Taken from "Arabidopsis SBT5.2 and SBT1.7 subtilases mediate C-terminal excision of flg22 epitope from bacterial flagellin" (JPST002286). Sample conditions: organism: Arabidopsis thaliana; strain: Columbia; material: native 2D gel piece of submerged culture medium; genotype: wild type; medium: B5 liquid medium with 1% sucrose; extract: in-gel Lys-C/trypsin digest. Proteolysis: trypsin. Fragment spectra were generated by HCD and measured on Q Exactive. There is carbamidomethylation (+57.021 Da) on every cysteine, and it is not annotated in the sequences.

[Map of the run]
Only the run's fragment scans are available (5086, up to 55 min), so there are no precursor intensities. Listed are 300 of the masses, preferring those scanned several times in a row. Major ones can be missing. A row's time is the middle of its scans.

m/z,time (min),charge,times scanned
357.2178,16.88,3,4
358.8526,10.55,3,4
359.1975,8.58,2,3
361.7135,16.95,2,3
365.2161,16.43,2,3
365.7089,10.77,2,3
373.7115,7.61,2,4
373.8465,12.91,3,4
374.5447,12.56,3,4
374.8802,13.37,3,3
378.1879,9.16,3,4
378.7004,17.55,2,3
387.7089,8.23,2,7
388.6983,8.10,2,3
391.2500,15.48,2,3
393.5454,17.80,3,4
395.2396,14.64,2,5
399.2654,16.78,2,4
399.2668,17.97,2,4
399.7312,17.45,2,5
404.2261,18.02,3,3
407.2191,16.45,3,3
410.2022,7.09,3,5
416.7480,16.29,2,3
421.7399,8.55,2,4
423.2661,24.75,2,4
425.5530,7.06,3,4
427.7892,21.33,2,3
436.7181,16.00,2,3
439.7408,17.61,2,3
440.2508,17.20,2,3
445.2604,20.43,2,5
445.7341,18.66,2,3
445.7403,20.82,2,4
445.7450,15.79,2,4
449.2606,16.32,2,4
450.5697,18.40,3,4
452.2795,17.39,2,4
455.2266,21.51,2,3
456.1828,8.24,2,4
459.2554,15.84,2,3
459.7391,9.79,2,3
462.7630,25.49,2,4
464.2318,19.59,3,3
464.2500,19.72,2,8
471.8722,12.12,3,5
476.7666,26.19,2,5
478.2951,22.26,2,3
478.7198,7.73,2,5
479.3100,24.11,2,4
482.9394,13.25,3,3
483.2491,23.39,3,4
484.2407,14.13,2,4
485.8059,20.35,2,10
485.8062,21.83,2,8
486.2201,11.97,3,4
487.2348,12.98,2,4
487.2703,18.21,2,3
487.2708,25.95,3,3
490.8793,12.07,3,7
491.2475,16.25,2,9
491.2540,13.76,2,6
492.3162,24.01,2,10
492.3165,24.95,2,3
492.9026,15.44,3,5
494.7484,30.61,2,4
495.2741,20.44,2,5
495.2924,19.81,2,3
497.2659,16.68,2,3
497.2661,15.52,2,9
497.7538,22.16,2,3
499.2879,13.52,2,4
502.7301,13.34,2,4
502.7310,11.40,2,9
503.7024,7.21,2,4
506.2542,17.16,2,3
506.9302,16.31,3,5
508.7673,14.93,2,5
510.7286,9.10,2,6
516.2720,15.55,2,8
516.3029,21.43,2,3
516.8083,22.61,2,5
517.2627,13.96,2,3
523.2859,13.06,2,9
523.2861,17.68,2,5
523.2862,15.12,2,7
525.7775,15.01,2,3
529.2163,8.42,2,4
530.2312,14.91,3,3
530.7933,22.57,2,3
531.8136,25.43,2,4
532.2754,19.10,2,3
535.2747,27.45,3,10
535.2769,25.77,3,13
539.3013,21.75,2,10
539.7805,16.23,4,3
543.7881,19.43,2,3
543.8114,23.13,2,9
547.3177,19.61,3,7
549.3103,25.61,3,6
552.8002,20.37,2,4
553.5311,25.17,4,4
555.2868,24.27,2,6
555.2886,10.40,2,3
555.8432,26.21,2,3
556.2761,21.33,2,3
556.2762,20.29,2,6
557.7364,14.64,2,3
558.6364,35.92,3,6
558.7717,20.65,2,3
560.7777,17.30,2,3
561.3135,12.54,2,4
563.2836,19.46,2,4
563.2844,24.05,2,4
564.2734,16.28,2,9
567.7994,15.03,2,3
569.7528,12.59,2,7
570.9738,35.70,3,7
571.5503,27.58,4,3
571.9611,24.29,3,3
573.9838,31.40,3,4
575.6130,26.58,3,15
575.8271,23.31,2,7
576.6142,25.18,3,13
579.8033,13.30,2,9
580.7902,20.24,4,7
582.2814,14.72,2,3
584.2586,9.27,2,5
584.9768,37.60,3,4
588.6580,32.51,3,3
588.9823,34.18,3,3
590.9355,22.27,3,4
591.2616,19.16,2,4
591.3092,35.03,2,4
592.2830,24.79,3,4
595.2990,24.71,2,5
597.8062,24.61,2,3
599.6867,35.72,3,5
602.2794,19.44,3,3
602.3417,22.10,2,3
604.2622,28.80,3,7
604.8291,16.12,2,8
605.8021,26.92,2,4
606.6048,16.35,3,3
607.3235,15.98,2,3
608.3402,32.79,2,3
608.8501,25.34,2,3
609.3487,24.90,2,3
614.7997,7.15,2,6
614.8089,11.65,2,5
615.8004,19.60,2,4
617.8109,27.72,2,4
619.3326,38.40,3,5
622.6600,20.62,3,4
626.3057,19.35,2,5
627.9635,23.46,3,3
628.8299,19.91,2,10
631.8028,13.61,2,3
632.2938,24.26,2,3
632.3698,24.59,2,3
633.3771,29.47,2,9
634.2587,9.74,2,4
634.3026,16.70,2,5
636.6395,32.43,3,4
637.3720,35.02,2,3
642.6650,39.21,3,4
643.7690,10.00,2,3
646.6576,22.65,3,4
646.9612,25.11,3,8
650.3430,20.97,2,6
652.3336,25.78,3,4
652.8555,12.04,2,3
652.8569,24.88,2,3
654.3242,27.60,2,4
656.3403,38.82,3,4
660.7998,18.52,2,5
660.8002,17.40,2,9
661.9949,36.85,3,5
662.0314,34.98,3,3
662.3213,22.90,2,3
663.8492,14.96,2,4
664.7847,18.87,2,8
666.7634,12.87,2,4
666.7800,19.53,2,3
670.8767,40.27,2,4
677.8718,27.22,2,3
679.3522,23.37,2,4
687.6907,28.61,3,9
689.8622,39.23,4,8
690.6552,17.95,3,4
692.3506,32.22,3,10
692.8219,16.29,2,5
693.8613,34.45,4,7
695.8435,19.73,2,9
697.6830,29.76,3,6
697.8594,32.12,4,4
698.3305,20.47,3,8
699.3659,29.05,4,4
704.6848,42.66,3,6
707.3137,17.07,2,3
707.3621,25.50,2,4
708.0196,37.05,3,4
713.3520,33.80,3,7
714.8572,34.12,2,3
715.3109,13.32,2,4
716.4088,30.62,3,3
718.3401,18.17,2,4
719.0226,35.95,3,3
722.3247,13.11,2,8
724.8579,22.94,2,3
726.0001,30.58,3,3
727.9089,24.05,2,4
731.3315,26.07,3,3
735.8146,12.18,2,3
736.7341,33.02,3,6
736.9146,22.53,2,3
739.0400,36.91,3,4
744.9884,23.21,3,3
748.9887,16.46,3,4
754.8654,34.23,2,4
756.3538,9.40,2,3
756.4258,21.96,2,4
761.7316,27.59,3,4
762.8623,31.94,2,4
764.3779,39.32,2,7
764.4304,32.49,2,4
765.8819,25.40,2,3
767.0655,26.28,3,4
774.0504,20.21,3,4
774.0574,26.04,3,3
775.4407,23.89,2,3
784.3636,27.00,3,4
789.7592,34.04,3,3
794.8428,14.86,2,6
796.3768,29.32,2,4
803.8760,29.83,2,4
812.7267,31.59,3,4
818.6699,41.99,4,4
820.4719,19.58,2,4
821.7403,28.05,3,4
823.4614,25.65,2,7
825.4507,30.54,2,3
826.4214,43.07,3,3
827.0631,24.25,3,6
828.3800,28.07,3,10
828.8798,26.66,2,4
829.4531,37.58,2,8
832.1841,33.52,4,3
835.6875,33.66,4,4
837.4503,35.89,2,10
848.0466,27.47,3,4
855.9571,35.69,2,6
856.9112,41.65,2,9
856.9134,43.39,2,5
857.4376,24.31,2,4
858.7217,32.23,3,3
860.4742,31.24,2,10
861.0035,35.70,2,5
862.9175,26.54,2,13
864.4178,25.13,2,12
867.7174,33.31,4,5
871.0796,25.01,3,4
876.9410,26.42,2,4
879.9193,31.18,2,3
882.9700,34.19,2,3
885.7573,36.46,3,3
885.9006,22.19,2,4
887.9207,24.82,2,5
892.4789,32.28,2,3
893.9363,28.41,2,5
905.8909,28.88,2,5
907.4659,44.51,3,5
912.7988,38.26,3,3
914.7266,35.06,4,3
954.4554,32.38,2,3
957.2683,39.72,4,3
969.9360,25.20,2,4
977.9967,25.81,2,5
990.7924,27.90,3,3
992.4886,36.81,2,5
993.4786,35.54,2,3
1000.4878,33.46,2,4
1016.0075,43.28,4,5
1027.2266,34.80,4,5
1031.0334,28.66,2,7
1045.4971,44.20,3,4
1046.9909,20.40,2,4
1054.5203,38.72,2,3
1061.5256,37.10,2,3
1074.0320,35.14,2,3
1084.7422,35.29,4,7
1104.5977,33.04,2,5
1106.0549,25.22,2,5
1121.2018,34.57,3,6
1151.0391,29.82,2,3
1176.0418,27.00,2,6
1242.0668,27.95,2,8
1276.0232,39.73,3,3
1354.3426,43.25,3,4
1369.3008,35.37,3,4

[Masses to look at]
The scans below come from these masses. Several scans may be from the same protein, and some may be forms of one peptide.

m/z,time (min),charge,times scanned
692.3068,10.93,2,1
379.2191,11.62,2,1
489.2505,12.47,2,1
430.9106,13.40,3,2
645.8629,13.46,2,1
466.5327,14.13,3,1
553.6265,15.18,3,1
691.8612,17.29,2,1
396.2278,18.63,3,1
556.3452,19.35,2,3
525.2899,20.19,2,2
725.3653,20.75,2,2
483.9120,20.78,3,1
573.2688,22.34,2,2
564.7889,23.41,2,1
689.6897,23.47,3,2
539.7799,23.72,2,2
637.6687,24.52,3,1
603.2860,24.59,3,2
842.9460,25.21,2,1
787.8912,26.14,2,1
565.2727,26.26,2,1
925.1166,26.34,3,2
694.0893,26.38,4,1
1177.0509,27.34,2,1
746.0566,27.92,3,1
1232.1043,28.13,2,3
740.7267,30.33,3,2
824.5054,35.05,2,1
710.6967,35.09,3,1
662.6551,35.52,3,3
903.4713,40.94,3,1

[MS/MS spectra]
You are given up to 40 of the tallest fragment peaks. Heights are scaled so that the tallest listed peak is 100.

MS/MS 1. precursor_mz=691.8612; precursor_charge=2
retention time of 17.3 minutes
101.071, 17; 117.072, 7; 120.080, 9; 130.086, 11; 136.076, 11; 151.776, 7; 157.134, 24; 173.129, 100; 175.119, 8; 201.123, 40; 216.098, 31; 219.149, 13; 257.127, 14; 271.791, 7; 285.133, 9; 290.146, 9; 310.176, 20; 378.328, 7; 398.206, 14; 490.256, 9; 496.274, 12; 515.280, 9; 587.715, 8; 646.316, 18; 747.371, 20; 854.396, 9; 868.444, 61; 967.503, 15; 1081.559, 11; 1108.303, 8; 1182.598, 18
Peak labels: 173.13: a2 | 868.44: y8 | 201.12: b2 | 216.10: internal TN | 310.18: y2 | 1182.60: y11 | 967.50: y9 | 398.21: b4-H2O | 496.27: y4 | 136.08: Imm-Y | 1081.56: y10 | 130.09: y1-NH3 | 515.28: b5
ID: TVTNVGTVDSVYK
How sure: 99%
Other contenders: n/a
Protein: Subtilisin-like protease SBT3.5 (SBT3.5, Q9MAP7, Arabidopsis thaliana)

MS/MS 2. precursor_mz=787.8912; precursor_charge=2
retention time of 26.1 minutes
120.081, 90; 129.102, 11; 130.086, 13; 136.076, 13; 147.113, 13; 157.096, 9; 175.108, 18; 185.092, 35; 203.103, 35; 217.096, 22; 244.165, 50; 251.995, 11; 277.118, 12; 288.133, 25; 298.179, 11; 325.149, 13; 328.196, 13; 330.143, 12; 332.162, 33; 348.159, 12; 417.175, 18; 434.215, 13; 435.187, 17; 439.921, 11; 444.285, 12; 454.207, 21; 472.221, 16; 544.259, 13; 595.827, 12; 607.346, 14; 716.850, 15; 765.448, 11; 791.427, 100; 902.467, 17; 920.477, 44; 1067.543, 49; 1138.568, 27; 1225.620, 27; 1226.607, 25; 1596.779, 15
Peak labels: 791.43: y7 | 120.08: Imm-F | 244.17: y2 | 1067.54: y9 | 920.48: y8 | 203.10: b2 | 185.09: b2-H2O | 332.16: b3-H2O | 1225.62: y11 | 1138.57: y10 | 175.11: a2 | 435.19: internal SAFE | 902.47: y8-H2O | 607.35: y5 | 147.11: y1 | 130.09: y1-NH3 | 136.08: Imm-Y | 444.29: y4 | 348.16: internal AFE | 277.12: internal FE | 330.14: internal AFE-H2O | 298.18: internal SLP | 129.10: y1-H2O
ID: TTFSAFEPSYSLPK
How sure: 99%
Other contenders: n/a
Protein: Alpha-mannosidase At3g26720 (At3g26720, P94078, Arabidopsis thaliana)

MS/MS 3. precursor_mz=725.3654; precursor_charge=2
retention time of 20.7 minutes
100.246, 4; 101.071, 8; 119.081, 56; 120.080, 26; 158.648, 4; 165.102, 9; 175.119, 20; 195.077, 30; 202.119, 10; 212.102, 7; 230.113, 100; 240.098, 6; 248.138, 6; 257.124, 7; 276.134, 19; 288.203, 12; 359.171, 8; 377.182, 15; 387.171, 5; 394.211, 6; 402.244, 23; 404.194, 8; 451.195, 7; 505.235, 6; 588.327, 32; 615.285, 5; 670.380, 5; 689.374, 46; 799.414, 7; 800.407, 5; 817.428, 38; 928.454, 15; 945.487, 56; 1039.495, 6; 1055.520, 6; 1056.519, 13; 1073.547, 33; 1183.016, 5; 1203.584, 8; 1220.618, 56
Peak labels: 230.11: b2 | 945.49: y7 | 1220.62: y9 | 689.37: y5 | 817.43: y6 | 1073.55: y8 | 588.33: y4 | 120.08: Imm-F | 402.24: y3 | 175.12: y1 | 276.13: internal QF | 377.18: b3 | 928.45: y7-NH3 | 1056.52: y8-NH3 | 288.20: y2 | 202.12: a2 | 101.07: Imm-Q | 1203.58: y9-NH3 | 359.17: b3-H2O | 404.19: internal QFQ | 257.12: internal QQ | 799.41: y6-H2O | 212.10: b2-H2O | 248.14: internal QF-CO | 505.24: b4 | 800.41: y6-NH3 | 615.29: b5-H2O
ID: TQFQQQTWNLR
How sure: 99%
Other contenders: n/a
Protein: LRR receptor-like serine/threonine-protein kinase IOS1 (IOS1, Q9C8I6, Arabidopsis thaliana)

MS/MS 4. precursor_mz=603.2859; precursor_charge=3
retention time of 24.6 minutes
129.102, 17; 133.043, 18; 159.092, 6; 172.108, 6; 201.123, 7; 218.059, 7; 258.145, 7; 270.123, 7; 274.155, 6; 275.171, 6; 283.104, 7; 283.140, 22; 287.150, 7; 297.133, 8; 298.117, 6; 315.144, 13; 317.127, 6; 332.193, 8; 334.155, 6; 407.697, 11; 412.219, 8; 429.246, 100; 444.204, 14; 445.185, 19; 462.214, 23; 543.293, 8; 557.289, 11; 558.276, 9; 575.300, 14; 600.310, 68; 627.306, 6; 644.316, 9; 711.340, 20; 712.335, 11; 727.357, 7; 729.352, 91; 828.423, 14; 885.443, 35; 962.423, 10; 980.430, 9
Peak labels: 429.25: y4 | 729.35: y7 | 600.31: y6 | 885.44: y9 | 462.21: b3 | 283.14: internal PGQ | 711.34: y7-H2O | 445.19: b3-NH3 | 133.04: Imm-C(cam) | 129.10: y1-H2O | 444.20: b3-H2O | 828.42: y8 | 575.30: b4 | 315.14: b2 | 557.29: b4-H2O | 962.42: b8-H2O | 644.32: b5-H2O | 980.43: b8 | 558.28: b4-NH3 | 297.13: b2-H2O | 332.19: y3 | 543.29: y5 | 412.22: y4-NH3 | 258.15: y2-NH3 | 201.12: internal IS | 287.15: a2 | 218.06: internal CG | 159.09: Imm-W | 334.16: internal WF | 298.12: b2-NH3 | 317.13: internal CGV | 275.17: y2
ID: QWFISTCGVEGNPGQK
How sure: 99%
Other contenders: n/a
Protein: Kunitz trypsin inhibitor 5 (KTI5, Q9LMU2, Arabidopsis thaliana)

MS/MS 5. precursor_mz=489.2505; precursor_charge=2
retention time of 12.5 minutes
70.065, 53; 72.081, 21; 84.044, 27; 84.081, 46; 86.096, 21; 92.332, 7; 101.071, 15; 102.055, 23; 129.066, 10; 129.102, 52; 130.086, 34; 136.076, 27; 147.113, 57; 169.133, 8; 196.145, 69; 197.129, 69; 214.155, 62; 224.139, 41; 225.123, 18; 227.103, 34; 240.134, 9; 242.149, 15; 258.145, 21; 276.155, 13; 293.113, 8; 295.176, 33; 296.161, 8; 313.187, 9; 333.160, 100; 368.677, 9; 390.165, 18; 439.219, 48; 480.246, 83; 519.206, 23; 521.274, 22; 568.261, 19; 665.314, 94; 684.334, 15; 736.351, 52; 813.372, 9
Peak labels: 333.16: y5^2 | 665.31: y5 | 480.25: precursor-H2O^2 | 214.16: a2 | 147.11: y1 | 70.07: Imm-P | 129.10: y1-H2O | 736.35: y6 | 439.22: y3 | 84.08: Imm-K-NH3 | 224.14: b2-H2O | 130.09: y1-NH3 | 227.10: internal PE | 295.18: b3-H2O | 136.08: Imm-Y | 84.04: Imm-E-H2O | 519.21: internal PEYE | 102.06: Imm-E | 521.27: b5-H2O | 86.10: Imm-L/I | 258.15: y2-H2O | 568.26: y4 | 225.12: b2-NH3 | 390.17: internal PEY | 101.07: a1 | 242.15: b2 | 684.33: b6-H2O | 276.16: y2 | 813.37: b7-H2O | 313.19: b3 | 368.68: y6^2 | 293.11: internal EY | 296.16: b3-NH3
ID: QLAPEYEK
How sure: 99%
Other contenders: n/a
Protein: Protein disulfide isomerase-like 1-1 (PDIL1-1, Q9XI01, Arabidopsis thaliana)

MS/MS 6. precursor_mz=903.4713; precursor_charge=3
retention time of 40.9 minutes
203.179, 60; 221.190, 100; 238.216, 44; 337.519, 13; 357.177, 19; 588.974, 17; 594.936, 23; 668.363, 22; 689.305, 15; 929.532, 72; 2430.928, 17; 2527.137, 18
Peak labels: 929.53: y9 | 357.18: b3
ID: NLEFLELSFNDLSGSIPSSLSTLPK
How sure: 60%
Other contenders: n/a
Protein: Polygalacturonase inhibitor 1 (PGIP1, Q9M5J9, Arabidopsis thaliana), if the peptide is right

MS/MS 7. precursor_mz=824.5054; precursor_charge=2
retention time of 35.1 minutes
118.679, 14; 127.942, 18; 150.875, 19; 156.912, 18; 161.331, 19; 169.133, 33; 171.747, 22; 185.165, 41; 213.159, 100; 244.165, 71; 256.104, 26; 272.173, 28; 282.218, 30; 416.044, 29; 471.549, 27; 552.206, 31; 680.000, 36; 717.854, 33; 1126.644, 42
Peak labels: 213.16: b2 | 244.17: y2 | 1126.64: y10 | 185.17: a2
ID: IVLPVNALQELTLPK
How sure: 60%
Other contenders: n/a
Protein: Transmembrane protein (At3g51580, F4J4F8, Arabidopsis thaliana), if the peptide is right

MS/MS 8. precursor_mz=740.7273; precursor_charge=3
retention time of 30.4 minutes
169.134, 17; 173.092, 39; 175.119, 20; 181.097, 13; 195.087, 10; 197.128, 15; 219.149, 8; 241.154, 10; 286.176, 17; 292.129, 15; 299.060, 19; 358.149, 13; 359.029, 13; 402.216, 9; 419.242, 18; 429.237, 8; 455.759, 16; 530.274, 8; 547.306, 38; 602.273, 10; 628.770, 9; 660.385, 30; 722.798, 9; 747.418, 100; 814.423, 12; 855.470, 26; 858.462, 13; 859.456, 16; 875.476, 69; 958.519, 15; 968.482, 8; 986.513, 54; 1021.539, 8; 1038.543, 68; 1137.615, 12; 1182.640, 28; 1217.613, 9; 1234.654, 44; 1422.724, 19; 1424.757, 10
Peak labels: 747.42: y6 | 875.48: y7 | 1038.54: y8 | 986.51: b9 | 1234.65: y10 | 173.09: b2 | 547.31: y4 | 660.39: y5 | 1182.64: b11 | 855.47: b8 | 175.12: y1 | 1422.72: y12 | 419.24: y3 | 286.18: b3 | 169.13: internal PV-CO | 292.13: internal YQ | 197.13: internal PV | 958.52: a9 | 358.15: internal YHG | 1137.62: y9 | 195.09: internal HG | 402.22: y3-NH3 | 530.27: y4-NH3 | 429.24: y7-H2O^2
ID: TALVLYHGMPVYQSLQMLR
How sure: 99%
Other contenders: n/a
Protein: Fasciclin-like arabinogalactan protein 2 (FLA2, Q9SU13, Arabidopsis thaliana)

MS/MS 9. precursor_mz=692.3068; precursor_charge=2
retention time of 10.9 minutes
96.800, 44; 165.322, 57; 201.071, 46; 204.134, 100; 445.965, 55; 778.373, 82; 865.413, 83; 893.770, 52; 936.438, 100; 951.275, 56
Peak labels: 204.13: y2 | 936.44: y9 | 865.41: y8 | 778.37: y7
ID: GSSESASVDTCVGK
How sure: 90%
Other contenders: n/a
Protein: Transmembrane protein (At3g51580, F4J4F8, Arabidopsis thaliana)

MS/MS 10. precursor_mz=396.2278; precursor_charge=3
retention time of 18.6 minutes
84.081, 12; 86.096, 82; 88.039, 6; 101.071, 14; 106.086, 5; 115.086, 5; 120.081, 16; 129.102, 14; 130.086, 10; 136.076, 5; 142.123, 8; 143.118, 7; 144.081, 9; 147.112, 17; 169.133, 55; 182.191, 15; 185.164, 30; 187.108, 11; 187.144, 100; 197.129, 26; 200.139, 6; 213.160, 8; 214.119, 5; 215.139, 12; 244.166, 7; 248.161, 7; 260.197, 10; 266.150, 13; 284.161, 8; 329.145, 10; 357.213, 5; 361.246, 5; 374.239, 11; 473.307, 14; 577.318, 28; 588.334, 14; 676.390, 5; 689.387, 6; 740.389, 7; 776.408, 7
Peak labels: 187.14: a2 | 86.10: Imm-L/I | 197.13: b2-H2O | 147.11: y1 | 129.10: y1-H2O | 473.31: y4 | 588.33: y5 | 266.15: internal PVS-H2O | 84.08: Imm-K-NH3 | 215.14: b2 | 187.11: internal VS | 374.24: y3 | 130.09: y1-NH3 | 260.20: y2 | 329.15: internal DVN | 284.16: internal PVS | 776.41: y7 | 689.39: y6 | 88.04: Imm-D | 214.12: internal VN | 357.21: y3-NH3
ID: TIPVSTDVNIK
How sure: 99%
Other contenders: n/a
Protein: Kunitz trypsin inhibitor 5 (KTI5, Q9LMU2, Arabidopsis thaliana)

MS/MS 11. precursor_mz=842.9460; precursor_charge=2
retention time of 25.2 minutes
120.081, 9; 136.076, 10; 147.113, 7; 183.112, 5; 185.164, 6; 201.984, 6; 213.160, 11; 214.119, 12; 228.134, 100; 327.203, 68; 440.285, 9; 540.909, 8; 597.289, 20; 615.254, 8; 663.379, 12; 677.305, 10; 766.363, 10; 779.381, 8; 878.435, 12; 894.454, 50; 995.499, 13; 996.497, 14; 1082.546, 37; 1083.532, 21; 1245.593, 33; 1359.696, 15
Peak labels: 228.13: b2 | 327.20: b3 | 894.45: y8 | 1082.55: y10 | 1245.59: y11 | 597.29: y5 | 996.50: y9+i | 995.50: y9 | 214.12: internal NV | 213.16: internal VL | 136.08: Imm-Y | 440.29: b4 | 779.38: y7-H2O | 147.11: y1 | 185.16: internal VL-CO
ID: LNVLYSTPSIYTDAK
How sure: 99%
Other contenders: n/a
Protein: Alpha-mannosidase At3g26720 (At3g26720, P94078, Arabidopsis thaliana)

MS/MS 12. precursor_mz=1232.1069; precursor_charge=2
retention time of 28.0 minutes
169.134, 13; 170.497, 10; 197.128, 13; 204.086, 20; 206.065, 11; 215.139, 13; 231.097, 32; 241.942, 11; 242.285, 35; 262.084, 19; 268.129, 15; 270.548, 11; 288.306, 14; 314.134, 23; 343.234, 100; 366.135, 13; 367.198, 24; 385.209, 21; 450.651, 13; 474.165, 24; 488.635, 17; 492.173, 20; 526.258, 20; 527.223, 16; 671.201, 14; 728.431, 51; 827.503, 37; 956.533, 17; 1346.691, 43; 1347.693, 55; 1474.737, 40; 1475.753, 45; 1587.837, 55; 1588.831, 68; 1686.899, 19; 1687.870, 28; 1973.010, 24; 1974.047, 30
Peak labels: 343.23: y3 | 1588.83: y14+i | 1587.84: y14 | 1347.69: y12+i | 728.43: y7 | 1346.69: y12 | 1474.74: y13 | 827.50: y8 | 231.10: b2 | 474.17: b4-H2O | 314.13: b3-H2O | 385.21: internal PTSV | 492.17: b4 | 1686.90: y15 | 262.08: internal TC | 956.53: y9 | 169.13: internal PV-CO | 197.13: internal PV
ID: TETCPTSVIQDQFEVSQGLPVK
How sure: 90%
Other contenders: n/a
Protein: Kunitz trypsin inhibitor 5 (KTI5, Q9LMU2, Arabidopsis thaliana)

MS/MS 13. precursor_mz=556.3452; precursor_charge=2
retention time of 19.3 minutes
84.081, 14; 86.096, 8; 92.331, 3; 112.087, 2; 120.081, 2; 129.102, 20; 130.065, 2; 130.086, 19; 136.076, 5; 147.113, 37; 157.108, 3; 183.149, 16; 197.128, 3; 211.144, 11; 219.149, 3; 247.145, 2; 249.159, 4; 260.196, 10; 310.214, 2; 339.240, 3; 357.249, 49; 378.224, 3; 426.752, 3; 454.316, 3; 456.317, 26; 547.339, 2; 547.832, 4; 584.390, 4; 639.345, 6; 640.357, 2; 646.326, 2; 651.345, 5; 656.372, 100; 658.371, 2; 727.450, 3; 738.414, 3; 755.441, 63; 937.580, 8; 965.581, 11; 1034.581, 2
Peak labels: 656.37: b6 | 755.44: b7 | 357.25: y3 | 147.11: y1 | 456.32: y4 | 129.10: y1-H2O | 130.09: y1-NH3 | 183.15: internal PL-CO | 84.08: Imm-K-NH3 | 965.58: b9 | 211.14: internal PL | 260.20: y2 | 86.10: Imm-L/I | 937.58: y9-H2O | 639.35: b6-NH3 | 547.83: precursor-NH3^2 | 339.24: y3-H2O | 727.45: a7 | 378.22: b7^2 | 197.13: internal VP | 426.75: b8^2 | 738.41: b7-NH3 | 454.32: b4 | 658.37: y6 | 547.34: precursor-H2O^2 | 112.09: Imm-R-NH3 | 310.21: internal VPL
ID: RLALSDVPLK
How sure: 99%
Other contenders: n/a
Protein: Kunitz trypsin inhibitor 5 (KTI5, Q9LMU2, Arabidopsis thaliana)

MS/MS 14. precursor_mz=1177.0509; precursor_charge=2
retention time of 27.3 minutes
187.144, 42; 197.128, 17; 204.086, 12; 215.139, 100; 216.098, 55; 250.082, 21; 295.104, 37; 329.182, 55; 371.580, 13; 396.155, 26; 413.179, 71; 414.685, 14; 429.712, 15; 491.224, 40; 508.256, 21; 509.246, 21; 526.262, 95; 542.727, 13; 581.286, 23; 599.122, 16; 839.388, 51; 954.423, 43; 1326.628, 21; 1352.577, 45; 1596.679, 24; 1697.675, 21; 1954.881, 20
Peak labels: none made
ID: unidentified

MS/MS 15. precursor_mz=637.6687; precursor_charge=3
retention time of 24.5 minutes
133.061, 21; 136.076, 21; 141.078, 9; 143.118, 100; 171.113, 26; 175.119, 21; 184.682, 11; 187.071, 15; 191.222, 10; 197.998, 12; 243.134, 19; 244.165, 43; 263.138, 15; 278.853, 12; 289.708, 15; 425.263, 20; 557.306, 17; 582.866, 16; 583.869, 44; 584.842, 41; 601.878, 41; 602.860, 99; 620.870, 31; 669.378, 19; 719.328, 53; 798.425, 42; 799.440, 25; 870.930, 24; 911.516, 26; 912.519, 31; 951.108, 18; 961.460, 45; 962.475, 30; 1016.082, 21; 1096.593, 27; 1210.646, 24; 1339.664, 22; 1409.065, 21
Peak labels: 143.12: a2 | 798.43: y6 | 1096.59: y9 | 171.11: b2 | 911.52: y7 | 870.93: y16^2 | 1210.65: y10 | 1339.66: y11 | 175.12: y1 | 425.26: y3 | 669.38: y5
ID: AVGGSSLENGQIELMLHR
How sure: 90%
Other contenders: n/a
Protein: Alpha-mannosidase At3g26720 (At3g26720, P94078, Arabidopsis thaliana)

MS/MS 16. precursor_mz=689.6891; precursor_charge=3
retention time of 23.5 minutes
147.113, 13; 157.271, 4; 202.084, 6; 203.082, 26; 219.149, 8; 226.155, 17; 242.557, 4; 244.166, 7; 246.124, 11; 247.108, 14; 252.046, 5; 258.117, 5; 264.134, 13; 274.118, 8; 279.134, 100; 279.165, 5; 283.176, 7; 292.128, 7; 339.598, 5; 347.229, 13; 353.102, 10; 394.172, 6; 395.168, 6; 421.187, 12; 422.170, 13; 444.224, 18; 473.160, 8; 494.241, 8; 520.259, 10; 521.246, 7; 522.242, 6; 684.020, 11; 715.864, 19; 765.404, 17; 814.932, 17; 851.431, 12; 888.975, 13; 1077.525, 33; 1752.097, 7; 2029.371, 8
Peak labels: 1077.53: y10 | 715.86: y14^2 | 765.40: b7 | 814.93: y16^2 | 264.13: a2 | 422.17: b3-NH3 | 147.11: y1 | 347.23: y3 | 851.43: y8 | 421.19: b3-H2O | 684.02: precursor-NH3^3 | 520.26: b4-H2O | 274.12: b2-H2O | 283.18: internal GPK | 521.25: b4-NH3 | 292.13: b2
ID: QYFVVAGPKPEGFGQDSLK
How sure: 90%
Other contenders: n/a
Protein: Kunitz trypsin inhibitor 4 (KTI4, Q8RXD5, Arabidopsis thaliana)

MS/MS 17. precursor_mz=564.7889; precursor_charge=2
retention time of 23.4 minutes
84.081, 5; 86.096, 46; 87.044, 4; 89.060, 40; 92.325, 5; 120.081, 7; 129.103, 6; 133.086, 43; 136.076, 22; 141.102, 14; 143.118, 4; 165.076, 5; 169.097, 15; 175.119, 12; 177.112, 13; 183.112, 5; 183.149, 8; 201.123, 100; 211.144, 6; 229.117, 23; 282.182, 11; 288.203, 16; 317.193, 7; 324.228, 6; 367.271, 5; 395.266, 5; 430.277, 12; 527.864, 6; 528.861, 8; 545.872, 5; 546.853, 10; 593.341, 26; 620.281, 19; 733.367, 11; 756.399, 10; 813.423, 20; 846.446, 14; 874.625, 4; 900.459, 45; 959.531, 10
Peak labels: 201.12: a2 | 86.10: Imm-L/I | 900.46: y8 | 593.34: y5 | 229.12: b2 | 136.08: Imm-Y | 813.42: y7 | 175.12: y1 | 430.28: y4 | 756.40: y6 | 317.19: y3
ID: DLSGYYLAAR
How sure: 99%
Other contenders: n/a
Protein: Alpha-mannosidase At3g26720 (At3g26720, P94078, Arabidopsis thaliana)
Likely interfering peptide: APLLLGCDIR/2 at m/z 564.32, with 169.10: b2 | 282.18: b3 | 288.20: y2 | 395.27: b4 | 620.28: y5 | 733.37: y6 | 846.45: y7 | 959.53: y8

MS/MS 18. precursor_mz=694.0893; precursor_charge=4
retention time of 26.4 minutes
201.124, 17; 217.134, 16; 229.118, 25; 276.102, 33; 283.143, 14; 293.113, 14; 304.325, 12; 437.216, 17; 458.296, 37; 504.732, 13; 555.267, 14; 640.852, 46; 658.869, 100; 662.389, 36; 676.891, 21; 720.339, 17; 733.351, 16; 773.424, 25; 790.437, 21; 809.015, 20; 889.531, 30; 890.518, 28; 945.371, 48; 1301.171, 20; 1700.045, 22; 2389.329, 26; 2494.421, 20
Peak labels: 458.30: y4 | 662.39: y6 | 889.53: y8 | 229.12: b2 | 773.42: y7-NH3 | 790.44: y7 | 201.12: a2
ID: IDASEETNREFATQYEVQGFPTIK
How sure: 60%
Other contenders: n/a
Protein: Protein disulfide isomerase-like 1-1 (PDIL1-1, Q9XI01, Arabidopsis thaliana), if the peptide is right

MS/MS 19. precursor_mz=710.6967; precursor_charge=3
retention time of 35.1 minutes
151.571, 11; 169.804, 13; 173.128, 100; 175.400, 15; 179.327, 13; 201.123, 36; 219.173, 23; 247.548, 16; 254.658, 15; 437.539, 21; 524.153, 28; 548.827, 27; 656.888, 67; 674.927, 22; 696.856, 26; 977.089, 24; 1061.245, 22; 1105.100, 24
Peak labels: 173.13: a2 | 201.12: b2 | 696.86: y11^2
ID: TVQFYVFMHFAEIQELK
How sure: 60%
Other contenders: n/a
Protein: LRR receptor-like serine/threonine-protein kinase IOS1 (IOS1, Q9C8I6, Arabidopsis thaliana), if the peptide is right

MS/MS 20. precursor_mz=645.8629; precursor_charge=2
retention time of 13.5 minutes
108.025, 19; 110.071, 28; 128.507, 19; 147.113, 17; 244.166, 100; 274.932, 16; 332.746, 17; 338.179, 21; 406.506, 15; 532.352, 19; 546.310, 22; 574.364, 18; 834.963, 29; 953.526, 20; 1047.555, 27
Peak labels: 244.17: y2 | 110.07: Imm-H | 1047.56: b10 | 338.18: b3 | 953.53: y9 | 147.11: y1
ID: LSHNQLSGPIPK
How sure: 90%
Other contenders: n/a
Protein: Polygalacturonase inhibitor 1 (PGIP1, Q9M5J9, Arabidopsis thaliana)

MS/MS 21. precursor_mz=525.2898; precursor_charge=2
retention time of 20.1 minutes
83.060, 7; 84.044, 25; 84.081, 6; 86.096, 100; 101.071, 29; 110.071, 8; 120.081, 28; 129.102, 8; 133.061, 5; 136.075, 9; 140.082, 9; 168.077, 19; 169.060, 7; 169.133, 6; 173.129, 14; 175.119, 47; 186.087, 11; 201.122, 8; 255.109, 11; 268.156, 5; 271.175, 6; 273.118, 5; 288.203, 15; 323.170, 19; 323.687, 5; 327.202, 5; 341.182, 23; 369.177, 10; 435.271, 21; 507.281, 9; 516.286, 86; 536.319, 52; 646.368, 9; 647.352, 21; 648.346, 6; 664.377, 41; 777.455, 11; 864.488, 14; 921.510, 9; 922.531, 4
Peak labels: 86.10: Imm-L/I | 516.29: precursor-H2O^2 | 536.32: y4 | 175.12: y1 | 664.38: y5 | 101.07: a1 | 120.08: Imm-F | 84.04: Imm-Q-NH3 | 435.27: y3 | 647.35: y5-NH3 | 168.08: b2-H2O | 288.20: y2 | 173.13: internal SL-CO | 864.49: y7 | 186.09: b2 | 255.11: b3-H2O | 777.46: y6 | 369.18: b4-NH3 | 921.51: y8 | 646.37: y5-H2O | 201.12: internal SL | 169.06: b2-NH3 | 271.18: y2-NH3 | 323.69: y5-H2O^2 | 273.12: b3
ID: QGSLQTFIR
How sure: 99%
Other contenders: n/a
Protein: LRR receptor-like serine/threonine-protein kinase IOS1 (IOS1, Q9C8I6, Arabidopsis thaliana)

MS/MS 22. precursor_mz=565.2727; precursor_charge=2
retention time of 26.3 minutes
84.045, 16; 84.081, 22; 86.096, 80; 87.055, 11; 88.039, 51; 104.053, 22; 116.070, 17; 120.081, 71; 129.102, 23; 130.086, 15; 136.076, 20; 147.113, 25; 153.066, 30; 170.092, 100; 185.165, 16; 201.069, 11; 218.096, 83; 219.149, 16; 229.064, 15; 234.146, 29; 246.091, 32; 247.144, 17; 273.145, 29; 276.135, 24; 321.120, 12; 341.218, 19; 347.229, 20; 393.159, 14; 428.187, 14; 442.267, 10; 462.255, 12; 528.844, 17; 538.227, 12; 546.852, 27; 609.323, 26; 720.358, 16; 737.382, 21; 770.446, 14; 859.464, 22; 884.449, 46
Peak labels: 218.10: a2 | 86.10: Imm-L/I | 120.08: Imm-F | 88.04: Imm-D | 884.45: y7 | 246.09: b2 | 234.15: y2 | 609.32: y5 | 147.11: y1 | 276.14: internal FQ | 129.10: y1-H2O | 84.08: Imm-K-NH3 | 104.05: Imm-M | 737.38: y6 | 347.23: y3 | 84.05: Imm-Q-NH3 | 720.36: y6-NH3 | 229.06: b2-NH3 | 130.09: y1-NH3 | 393.16: b3 | 462.26: y4 | 538.23: internal FQFD | 87.06: a1
ID: NMFQFDISK
How sure: 50%
Other contenders: NMFQFDLSK (confidence 50%)
Protein: Polygalacturonase inhibitor 1 (PGIP1, Q9M5J9, Arabidopsis thaliana) (or a close relative)

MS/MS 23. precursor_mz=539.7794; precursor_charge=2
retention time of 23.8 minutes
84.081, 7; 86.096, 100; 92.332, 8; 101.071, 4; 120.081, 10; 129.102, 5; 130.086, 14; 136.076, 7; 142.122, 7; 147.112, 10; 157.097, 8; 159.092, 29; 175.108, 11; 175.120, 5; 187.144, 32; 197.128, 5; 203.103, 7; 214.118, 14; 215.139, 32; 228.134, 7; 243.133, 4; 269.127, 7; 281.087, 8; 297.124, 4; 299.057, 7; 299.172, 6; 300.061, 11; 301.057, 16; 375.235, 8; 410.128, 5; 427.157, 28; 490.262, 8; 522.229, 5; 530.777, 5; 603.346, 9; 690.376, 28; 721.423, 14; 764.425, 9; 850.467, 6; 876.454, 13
Peak labels: 86.10: Imm-L/I | 159.09: Imm-W | 690.38: y6 | 876.45: y7 | 175.11: a2 | 603.35: y5 | 490.26: y4 | 375.24: y3 | 203.10: b2 | 530.78: precursor-H2O^2 | 175.12: y1
ID: TTWSIDLSR
How sure: 99%
Other contenders: n/a
Protein: Polygalacturonase inhibitor 1 (PGIP1, Q9M5J9, Arabidopsis thaliana)

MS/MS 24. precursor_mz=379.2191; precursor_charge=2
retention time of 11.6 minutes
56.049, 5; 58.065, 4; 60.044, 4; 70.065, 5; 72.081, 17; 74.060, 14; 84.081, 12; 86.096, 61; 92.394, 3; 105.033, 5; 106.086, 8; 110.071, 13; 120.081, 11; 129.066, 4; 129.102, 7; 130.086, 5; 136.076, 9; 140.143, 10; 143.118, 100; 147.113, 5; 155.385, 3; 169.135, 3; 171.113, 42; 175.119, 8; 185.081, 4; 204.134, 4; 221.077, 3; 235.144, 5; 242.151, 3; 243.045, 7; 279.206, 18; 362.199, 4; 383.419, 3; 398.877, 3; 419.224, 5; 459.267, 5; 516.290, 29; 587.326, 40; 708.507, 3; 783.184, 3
Peak labels: 143.12: a2 | 86.10: Imm-L/I | 171.11: b2 | 587.33: y6 | 516.29: y5 | 175.12: y1 | 459.27: y4 | 129.07: internal AG | 242.15: b3
ID: GLAGGNLR
How sure: 60%
Other contenders: n/a
Protein: Subtilisin-like protease SBT3.5 (SBT3.5, Q9MAP7, Arabidopsis thaliana), if the peptide is right

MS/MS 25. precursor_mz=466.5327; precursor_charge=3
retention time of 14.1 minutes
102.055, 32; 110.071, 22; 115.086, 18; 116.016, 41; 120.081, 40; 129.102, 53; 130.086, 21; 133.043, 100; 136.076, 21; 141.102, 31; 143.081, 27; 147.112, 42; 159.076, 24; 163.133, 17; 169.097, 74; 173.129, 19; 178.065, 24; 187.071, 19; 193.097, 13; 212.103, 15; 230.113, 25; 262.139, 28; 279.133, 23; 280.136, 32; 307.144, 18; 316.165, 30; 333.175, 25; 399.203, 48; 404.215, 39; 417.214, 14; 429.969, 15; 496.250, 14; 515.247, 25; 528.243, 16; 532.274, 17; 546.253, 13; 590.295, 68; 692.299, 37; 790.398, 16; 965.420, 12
Peak labels: none made
ID: no reliable match

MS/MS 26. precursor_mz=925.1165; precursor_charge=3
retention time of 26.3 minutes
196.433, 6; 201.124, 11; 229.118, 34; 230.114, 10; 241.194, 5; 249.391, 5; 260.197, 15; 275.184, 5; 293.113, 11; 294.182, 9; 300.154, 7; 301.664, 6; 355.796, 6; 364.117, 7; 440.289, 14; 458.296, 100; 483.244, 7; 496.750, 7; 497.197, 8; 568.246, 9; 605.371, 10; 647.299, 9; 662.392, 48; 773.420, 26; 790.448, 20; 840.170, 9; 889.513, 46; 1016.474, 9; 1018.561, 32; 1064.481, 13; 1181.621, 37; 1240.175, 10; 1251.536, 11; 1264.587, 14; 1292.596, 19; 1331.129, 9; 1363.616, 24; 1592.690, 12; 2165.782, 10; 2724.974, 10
Peak labels: 458.30: y4 | 662.39: y6 | 889.51: y8 | 1181.62: y10 | 229.12: b2 | 1018.56: y9 | 773.42: y7-NH3 | 1363.62: b12 | 790.45: y7 | 1292.60: b11 | 260.20: y2 | 440.29: y4-H2O | 1264.59: y22-NH3^2 | 1592.69: b14 | 201.12: a2 | 293.11: internal YE | 230.11: internal TQ | 605.37: y5 | 1016.47: b9 | 294.18: y5-H2O^2 | 300.15: b3
ID: IDASEETNREFATQYEVQGFPTIK
How sure: 99%
Other contenders: n/a
Protein: Protein disulfide isomerase-like 1-1 (PDIL1-1, Q9XI01, Arabidopsis thaliana)

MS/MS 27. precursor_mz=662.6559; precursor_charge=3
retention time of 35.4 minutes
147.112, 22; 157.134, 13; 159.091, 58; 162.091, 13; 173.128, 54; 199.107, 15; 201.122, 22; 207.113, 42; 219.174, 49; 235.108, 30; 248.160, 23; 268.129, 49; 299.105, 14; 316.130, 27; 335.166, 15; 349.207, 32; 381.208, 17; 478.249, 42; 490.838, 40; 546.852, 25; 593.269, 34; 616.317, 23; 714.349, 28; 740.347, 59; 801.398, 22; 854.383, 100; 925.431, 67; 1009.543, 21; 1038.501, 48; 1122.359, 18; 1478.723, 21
Peak labels: 854.38: y7 | 925.43: y8 | 740.35: y6 | 159.09: Imm-W | 173.13: internal SI-CO | 1038.50: y9 | 478.25: y4 | 207.11: a2 | 593.27: y5 | 349.21: y3 | 235.11: b2 | 316.13: internal WE | 248.16: y2 | 801.40: b7-H2O | 201.12: internal SI | 147.11: y1 | 199.11: internal PT
ID: FSPTSIWELANFDETTK
How sure: 99%
Other contenders: n/a
Protein: Kunitz trypsin inhibitor 5 (KTI5, Q9LMU2, Arabidopsis thaliana)

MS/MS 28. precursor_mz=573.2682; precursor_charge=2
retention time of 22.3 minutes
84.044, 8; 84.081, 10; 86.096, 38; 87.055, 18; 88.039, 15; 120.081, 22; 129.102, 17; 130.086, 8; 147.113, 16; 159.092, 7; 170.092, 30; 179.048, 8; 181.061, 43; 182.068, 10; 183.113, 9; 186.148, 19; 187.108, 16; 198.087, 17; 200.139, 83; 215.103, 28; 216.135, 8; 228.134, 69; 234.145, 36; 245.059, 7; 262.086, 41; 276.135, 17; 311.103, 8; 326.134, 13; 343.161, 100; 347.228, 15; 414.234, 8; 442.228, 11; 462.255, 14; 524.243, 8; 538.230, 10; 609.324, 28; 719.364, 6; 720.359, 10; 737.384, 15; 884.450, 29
Peak labels: 262.09: b2 | 86.10: Imm-L/I | 234.15: y2 | 884.45: y7 | 609.32: y5 | 120.08: Imm-F | 87.06: a1 | 129.10: y1-H2O | 198.09: b2-CH4SO | 147.11: y1 | 737.38: y6 | 88.04: Imm-D | 347.23: y3 | 462.26: y4 | 84.08: Imm-K-NH3 | 720.36: y6-NH3 | 538.23: internal FQFD | 84.04: Imm-Q-NH3 | 130.09: y1-NH3 | 216.14: y2-H2O | 245.06: b2-NH3
ID: NM[Oxidation]FQFDISK
How sure: 50%
Other contenders: NM[Oxidation]FQFDLSK (confidence 50%)
Protein: Polygalacturonase inhibitor 1 (PGIP1, Q9M5J9, Arabidopsis thaliana) (or a close relative)

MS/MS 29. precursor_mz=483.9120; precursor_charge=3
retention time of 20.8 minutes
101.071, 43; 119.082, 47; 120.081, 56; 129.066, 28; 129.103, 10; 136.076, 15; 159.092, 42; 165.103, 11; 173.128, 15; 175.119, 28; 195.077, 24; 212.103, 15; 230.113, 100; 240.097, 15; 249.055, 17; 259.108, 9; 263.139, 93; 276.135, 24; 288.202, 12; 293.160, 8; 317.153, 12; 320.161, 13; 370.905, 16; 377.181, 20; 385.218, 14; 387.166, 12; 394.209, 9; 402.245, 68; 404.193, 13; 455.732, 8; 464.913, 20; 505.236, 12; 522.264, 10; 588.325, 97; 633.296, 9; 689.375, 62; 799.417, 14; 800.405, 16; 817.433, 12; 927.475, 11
The same neutral mass as scan 3, in a different charge state and at about the same time. The peaks in common include that scan's b3, b4, y1, y2, y3, y4, y5 and y6.
Peak labels: 230.11: b2 | 588.33: y4 | 402.25: y3 | 689.38: y5 | 120.08: Imm-F | 101.07: Imm-Q | 159.09: Imm-W | 175.12: y1 | 276.14: internal QF | 377.18: b3 | 800.41: y6-NH3 | 212.10: b2-H2O | 799.42: y6-H2O | 385.22: y3-NH3 | 404.19: internal QFQ | 288.20: y2 | 817.43: y6 | 505.24: b4 | 927.48: y7-H2O | 633.30: b5
ID: TQFQQQTWNLR
How sure: 99%
Other contenders: n/a
Protein: LRR receptor-like serine/threonine-protein kinase IOS1 (IOS1, Q9C8I6, Arabidopsis thaliana)

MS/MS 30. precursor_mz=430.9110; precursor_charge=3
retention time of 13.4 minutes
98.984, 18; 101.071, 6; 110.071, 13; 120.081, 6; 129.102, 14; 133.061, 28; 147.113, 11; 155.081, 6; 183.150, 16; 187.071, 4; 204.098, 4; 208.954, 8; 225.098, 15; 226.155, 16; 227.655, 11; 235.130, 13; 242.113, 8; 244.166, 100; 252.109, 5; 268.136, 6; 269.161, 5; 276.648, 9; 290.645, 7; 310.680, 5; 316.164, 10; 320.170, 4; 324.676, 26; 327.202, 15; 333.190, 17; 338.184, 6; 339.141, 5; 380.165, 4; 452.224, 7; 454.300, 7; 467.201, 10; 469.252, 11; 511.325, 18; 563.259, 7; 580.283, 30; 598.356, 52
Same neutral mass as scan 20, in a different charge state and at about the same time. The peaks in common include scan 20's b3, y1 and y2.
Peak labels: 244.17: y2 | 598.36: y6 | 580.28: b5 | 511.33: y5 | 226.16: y2-H2O | 225.10: internal SH | 129.10: y1-H2O | 110.07: Imm-H | 147.11: y1 | 227.66: y4^2 | 467.20: internal SHNQ | 242.11: internal SGP | 452.22: b4 | 563.26: b5-NH3 | 290.65: b5^2 | 454.30: y4 | 101.07: Imm-Q | 155.08: internal GP | 338.18: b3 | 339.14: internal SHN | 252.11: internal HN | 380.17: internal HNQ | 320.17: b3-H2O
ID: LSHNQLSGPIPK
How sure: 99%
Other contenders: n/a
Protein: Polygalacturonase inhibitor 1 (PGIP1, Q9M5J9, Arabidopsis thaliana)

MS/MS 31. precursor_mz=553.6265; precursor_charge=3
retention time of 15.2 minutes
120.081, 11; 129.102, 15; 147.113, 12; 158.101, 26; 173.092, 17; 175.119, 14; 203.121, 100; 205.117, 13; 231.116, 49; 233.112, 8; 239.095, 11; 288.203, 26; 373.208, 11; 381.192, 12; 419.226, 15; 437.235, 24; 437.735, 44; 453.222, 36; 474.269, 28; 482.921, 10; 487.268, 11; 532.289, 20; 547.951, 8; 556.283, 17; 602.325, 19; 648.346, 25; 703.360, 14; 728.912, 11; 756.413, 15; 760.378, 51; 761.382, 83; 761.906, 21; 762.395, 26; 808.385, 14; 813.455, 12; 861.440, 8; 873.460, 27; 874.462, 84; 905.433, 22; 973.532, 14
Peak labels: 474.27: y4 | 288.20: y2 | 532.29: precursor-CH4SO^3 | 602.33: y5 | 756.41: y14^2 | 175.12: y1 | 861.44: y8 | 547.95: precursor-NH3^3
ID: M[Oxidation]GNLRPLTGTQGEIR
How sure: 90%
Other contenders: n/a
Protein: Peroxidase 22 (PER22, P24102, Arabidopsis thaliana)
Likely interfering peptide: MVIGFHGSAGK/2 at m/z 552.29, with 147.11: y1 | 231.12: b2 | 419.23: y5 | 556.28: y6 | 760.38: y8 | 873.46: y9

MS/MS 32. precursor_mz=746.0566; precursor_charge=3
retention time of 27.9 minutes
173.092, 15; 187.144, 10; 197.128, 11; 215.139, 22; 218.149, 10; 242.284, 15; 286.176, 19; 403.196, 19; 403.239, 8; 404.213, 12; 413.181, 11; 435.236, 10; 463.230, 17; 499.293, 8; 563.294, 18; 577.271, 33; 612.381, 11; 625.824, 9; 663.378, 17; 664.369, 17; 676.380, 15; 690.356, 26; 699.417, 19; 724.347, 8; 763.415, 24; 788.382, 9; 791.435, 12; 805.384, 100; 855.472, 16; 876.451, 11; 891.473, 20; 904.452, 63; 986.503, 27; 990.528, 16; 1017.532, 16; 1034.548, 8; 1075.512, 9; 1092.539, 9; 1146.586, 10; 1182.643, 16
Against scan 8, the neutral mass is about 15.99 Da heavier. Recurring here: scan 8's b2, b3, b8, b9 and b11. Shifted by that mass: that scan's y3 to 435.24, y4 to 563.29, y5 to 676.38, y6 to 763.42, y7 to 891.47.
Peak labels: 986.50: b9 | 763.42: y6 | 891.47: y7 | 699.42: y6-CH4SO | 286.18: b3 | 563.29: y4 | 1182.64: b11 | 855.47: b8 | 676.38: y5 | 173.09: b2 | 612.38: y5-CH4SO | 435.24: y3 | 788.38: y13^2 | 625.82: y10^2
ID: TALVLYHGMPVYQSLQM[Oxidation]LR
How sure: 99%
Other contenders: n/a
Protein: Fasciclin-like arabinogalactan protein 2 (FLA2, Q9SU13, Arabidopsis thaliana)

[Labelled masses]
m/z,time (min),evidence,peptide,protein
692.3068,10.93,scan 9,GSSESASVDTCVGK,Transmembrane protein (F4J4F8)
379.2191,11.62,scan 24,GLAGGNLR (uncertain),"SBT3.5, if the peptide is right"
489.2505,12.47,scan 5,QLAPEYEK,PDIL1-1
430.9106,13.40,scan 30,LSHNQLSGPIPK,PGIP1
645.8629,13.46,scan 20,LSHNQLSGPIPK,PGIP1
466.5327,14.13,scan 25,unassigned,-
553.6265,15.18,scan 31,M[Oxidation]GNLRPLTGTQGEIR,PER22
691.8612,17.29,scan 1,TVTNVGTVDSVYK,SBT3.5
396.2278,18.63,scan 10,TIPVSTDVNIK,KTI5
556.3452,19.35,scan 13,RLALSDVPLK,KTI5
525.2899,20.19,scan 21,QGSLQTFIR,IOS1
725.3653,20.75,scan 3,TQFQQQTWNLR,IOS1
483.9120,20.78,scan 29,TQFQQQTWNLR,IOS1
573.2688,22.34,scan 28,NM[Oxidation]FQFDISK (I or L uncertain),PGIP1 (or a close relative)
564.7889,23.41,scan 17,DLSGYYLAAR,At3g26720
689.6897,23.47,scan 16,QYFVVAGPKPEGFGQDSLK,KTI4
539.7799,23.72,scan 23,TTWSIDLSR,PGIP1
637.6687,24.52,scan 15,AVGGSSLENGQIELMLHR,At3g26720
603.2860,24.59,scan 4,QWFISTCGVEGNPGQK,KTI5
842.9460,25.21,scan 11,LNVLYSTPSIYTDAK,At3g26720
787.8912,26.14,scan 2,TTFSAFEPSYSLPK,At3g26720
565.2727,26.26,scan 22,NMFQFDISK (I or L uncertain),PGIP1 (or a close relative)
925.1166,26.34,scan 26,IDASEETNREFATQYEVQGFPTIK,PDIL1-1
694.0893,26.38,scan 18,IDASEETNREFATQYEVQGFPTIK (uncertain),"PDIL1-1, if the peptide is right"
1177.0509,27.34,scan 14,unassigned,-
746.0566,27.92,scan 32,TALVLYHGMPVYQSLQM[Oxidation]LR,FLA2
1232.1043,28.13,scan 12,TETCPTSVIQDQFEVSQGLPVK,KTI5
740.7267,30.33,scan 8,TALVLYHGMPVYQSLQMLR,FLA2
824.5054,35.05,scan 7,IVLPVNALQELTLPK (uncertain),"Transmembrane protein (F4J4F8), if the peptide is right"
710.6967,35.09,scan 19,TVQFYVFMHFAEIQELK (uncertain),"IOS1, if the peptide is right"
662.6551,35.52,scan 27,FSPTSIWELANFDETTK,KTI5
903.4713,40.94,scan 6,NLEFLELSFNDLSGSIPSSLSTLPK (uncertain),"PGIP1, if the peptide is right"

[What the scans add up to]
- Scans 2, 11, 15 and 17: 4 peptides of Alpha-mannosidase At3g26720 (At3g26720, P94078, Arabidopsis thaliana). These scans cover residues 318-332, 373-382, 788-805 and 881-894 of its 1019 residues.
- Scans 3, 21 and 29: 2 peptides of LRR receptor-like serine/threonine-protein kinase IOS1 (IOS1, Q9C8I6, Arabidopsis thaliana). These scans cover residues 72-82 and 186-194 of its 894 residues. Scan 19 may belong here too.
- Scans 4, 10, 12, 13 and 27: 5 peptides of Kunitz trypsin inhibitor 5 (KTI5, Q9LMU2, Arabidopsis thaliana). These scans cover residues 63-84, 93-136 and 180-189 of its 196 residues.
- Scans 5 and 26: 2 peptides of Protein disulfide isomerase-like 1-1 (PDIL1-1, Q9XI01, Arabidopsis thaliana). These scans cover residues 64-71 and 88-111 of its 501 residues. Scan 18 may belong here too.
- Scans 20, 22, 23, 28 and 30: 3 peptides of Polygalacturonase inhibitor 1 (PGIP1, Q9M5J9, Arabidopsis thaliana). These scans cover residues 199-210 and 240-257 of its 330 residues. 1 of the peptides could also come from a close relative. Scan 6 may belong here too.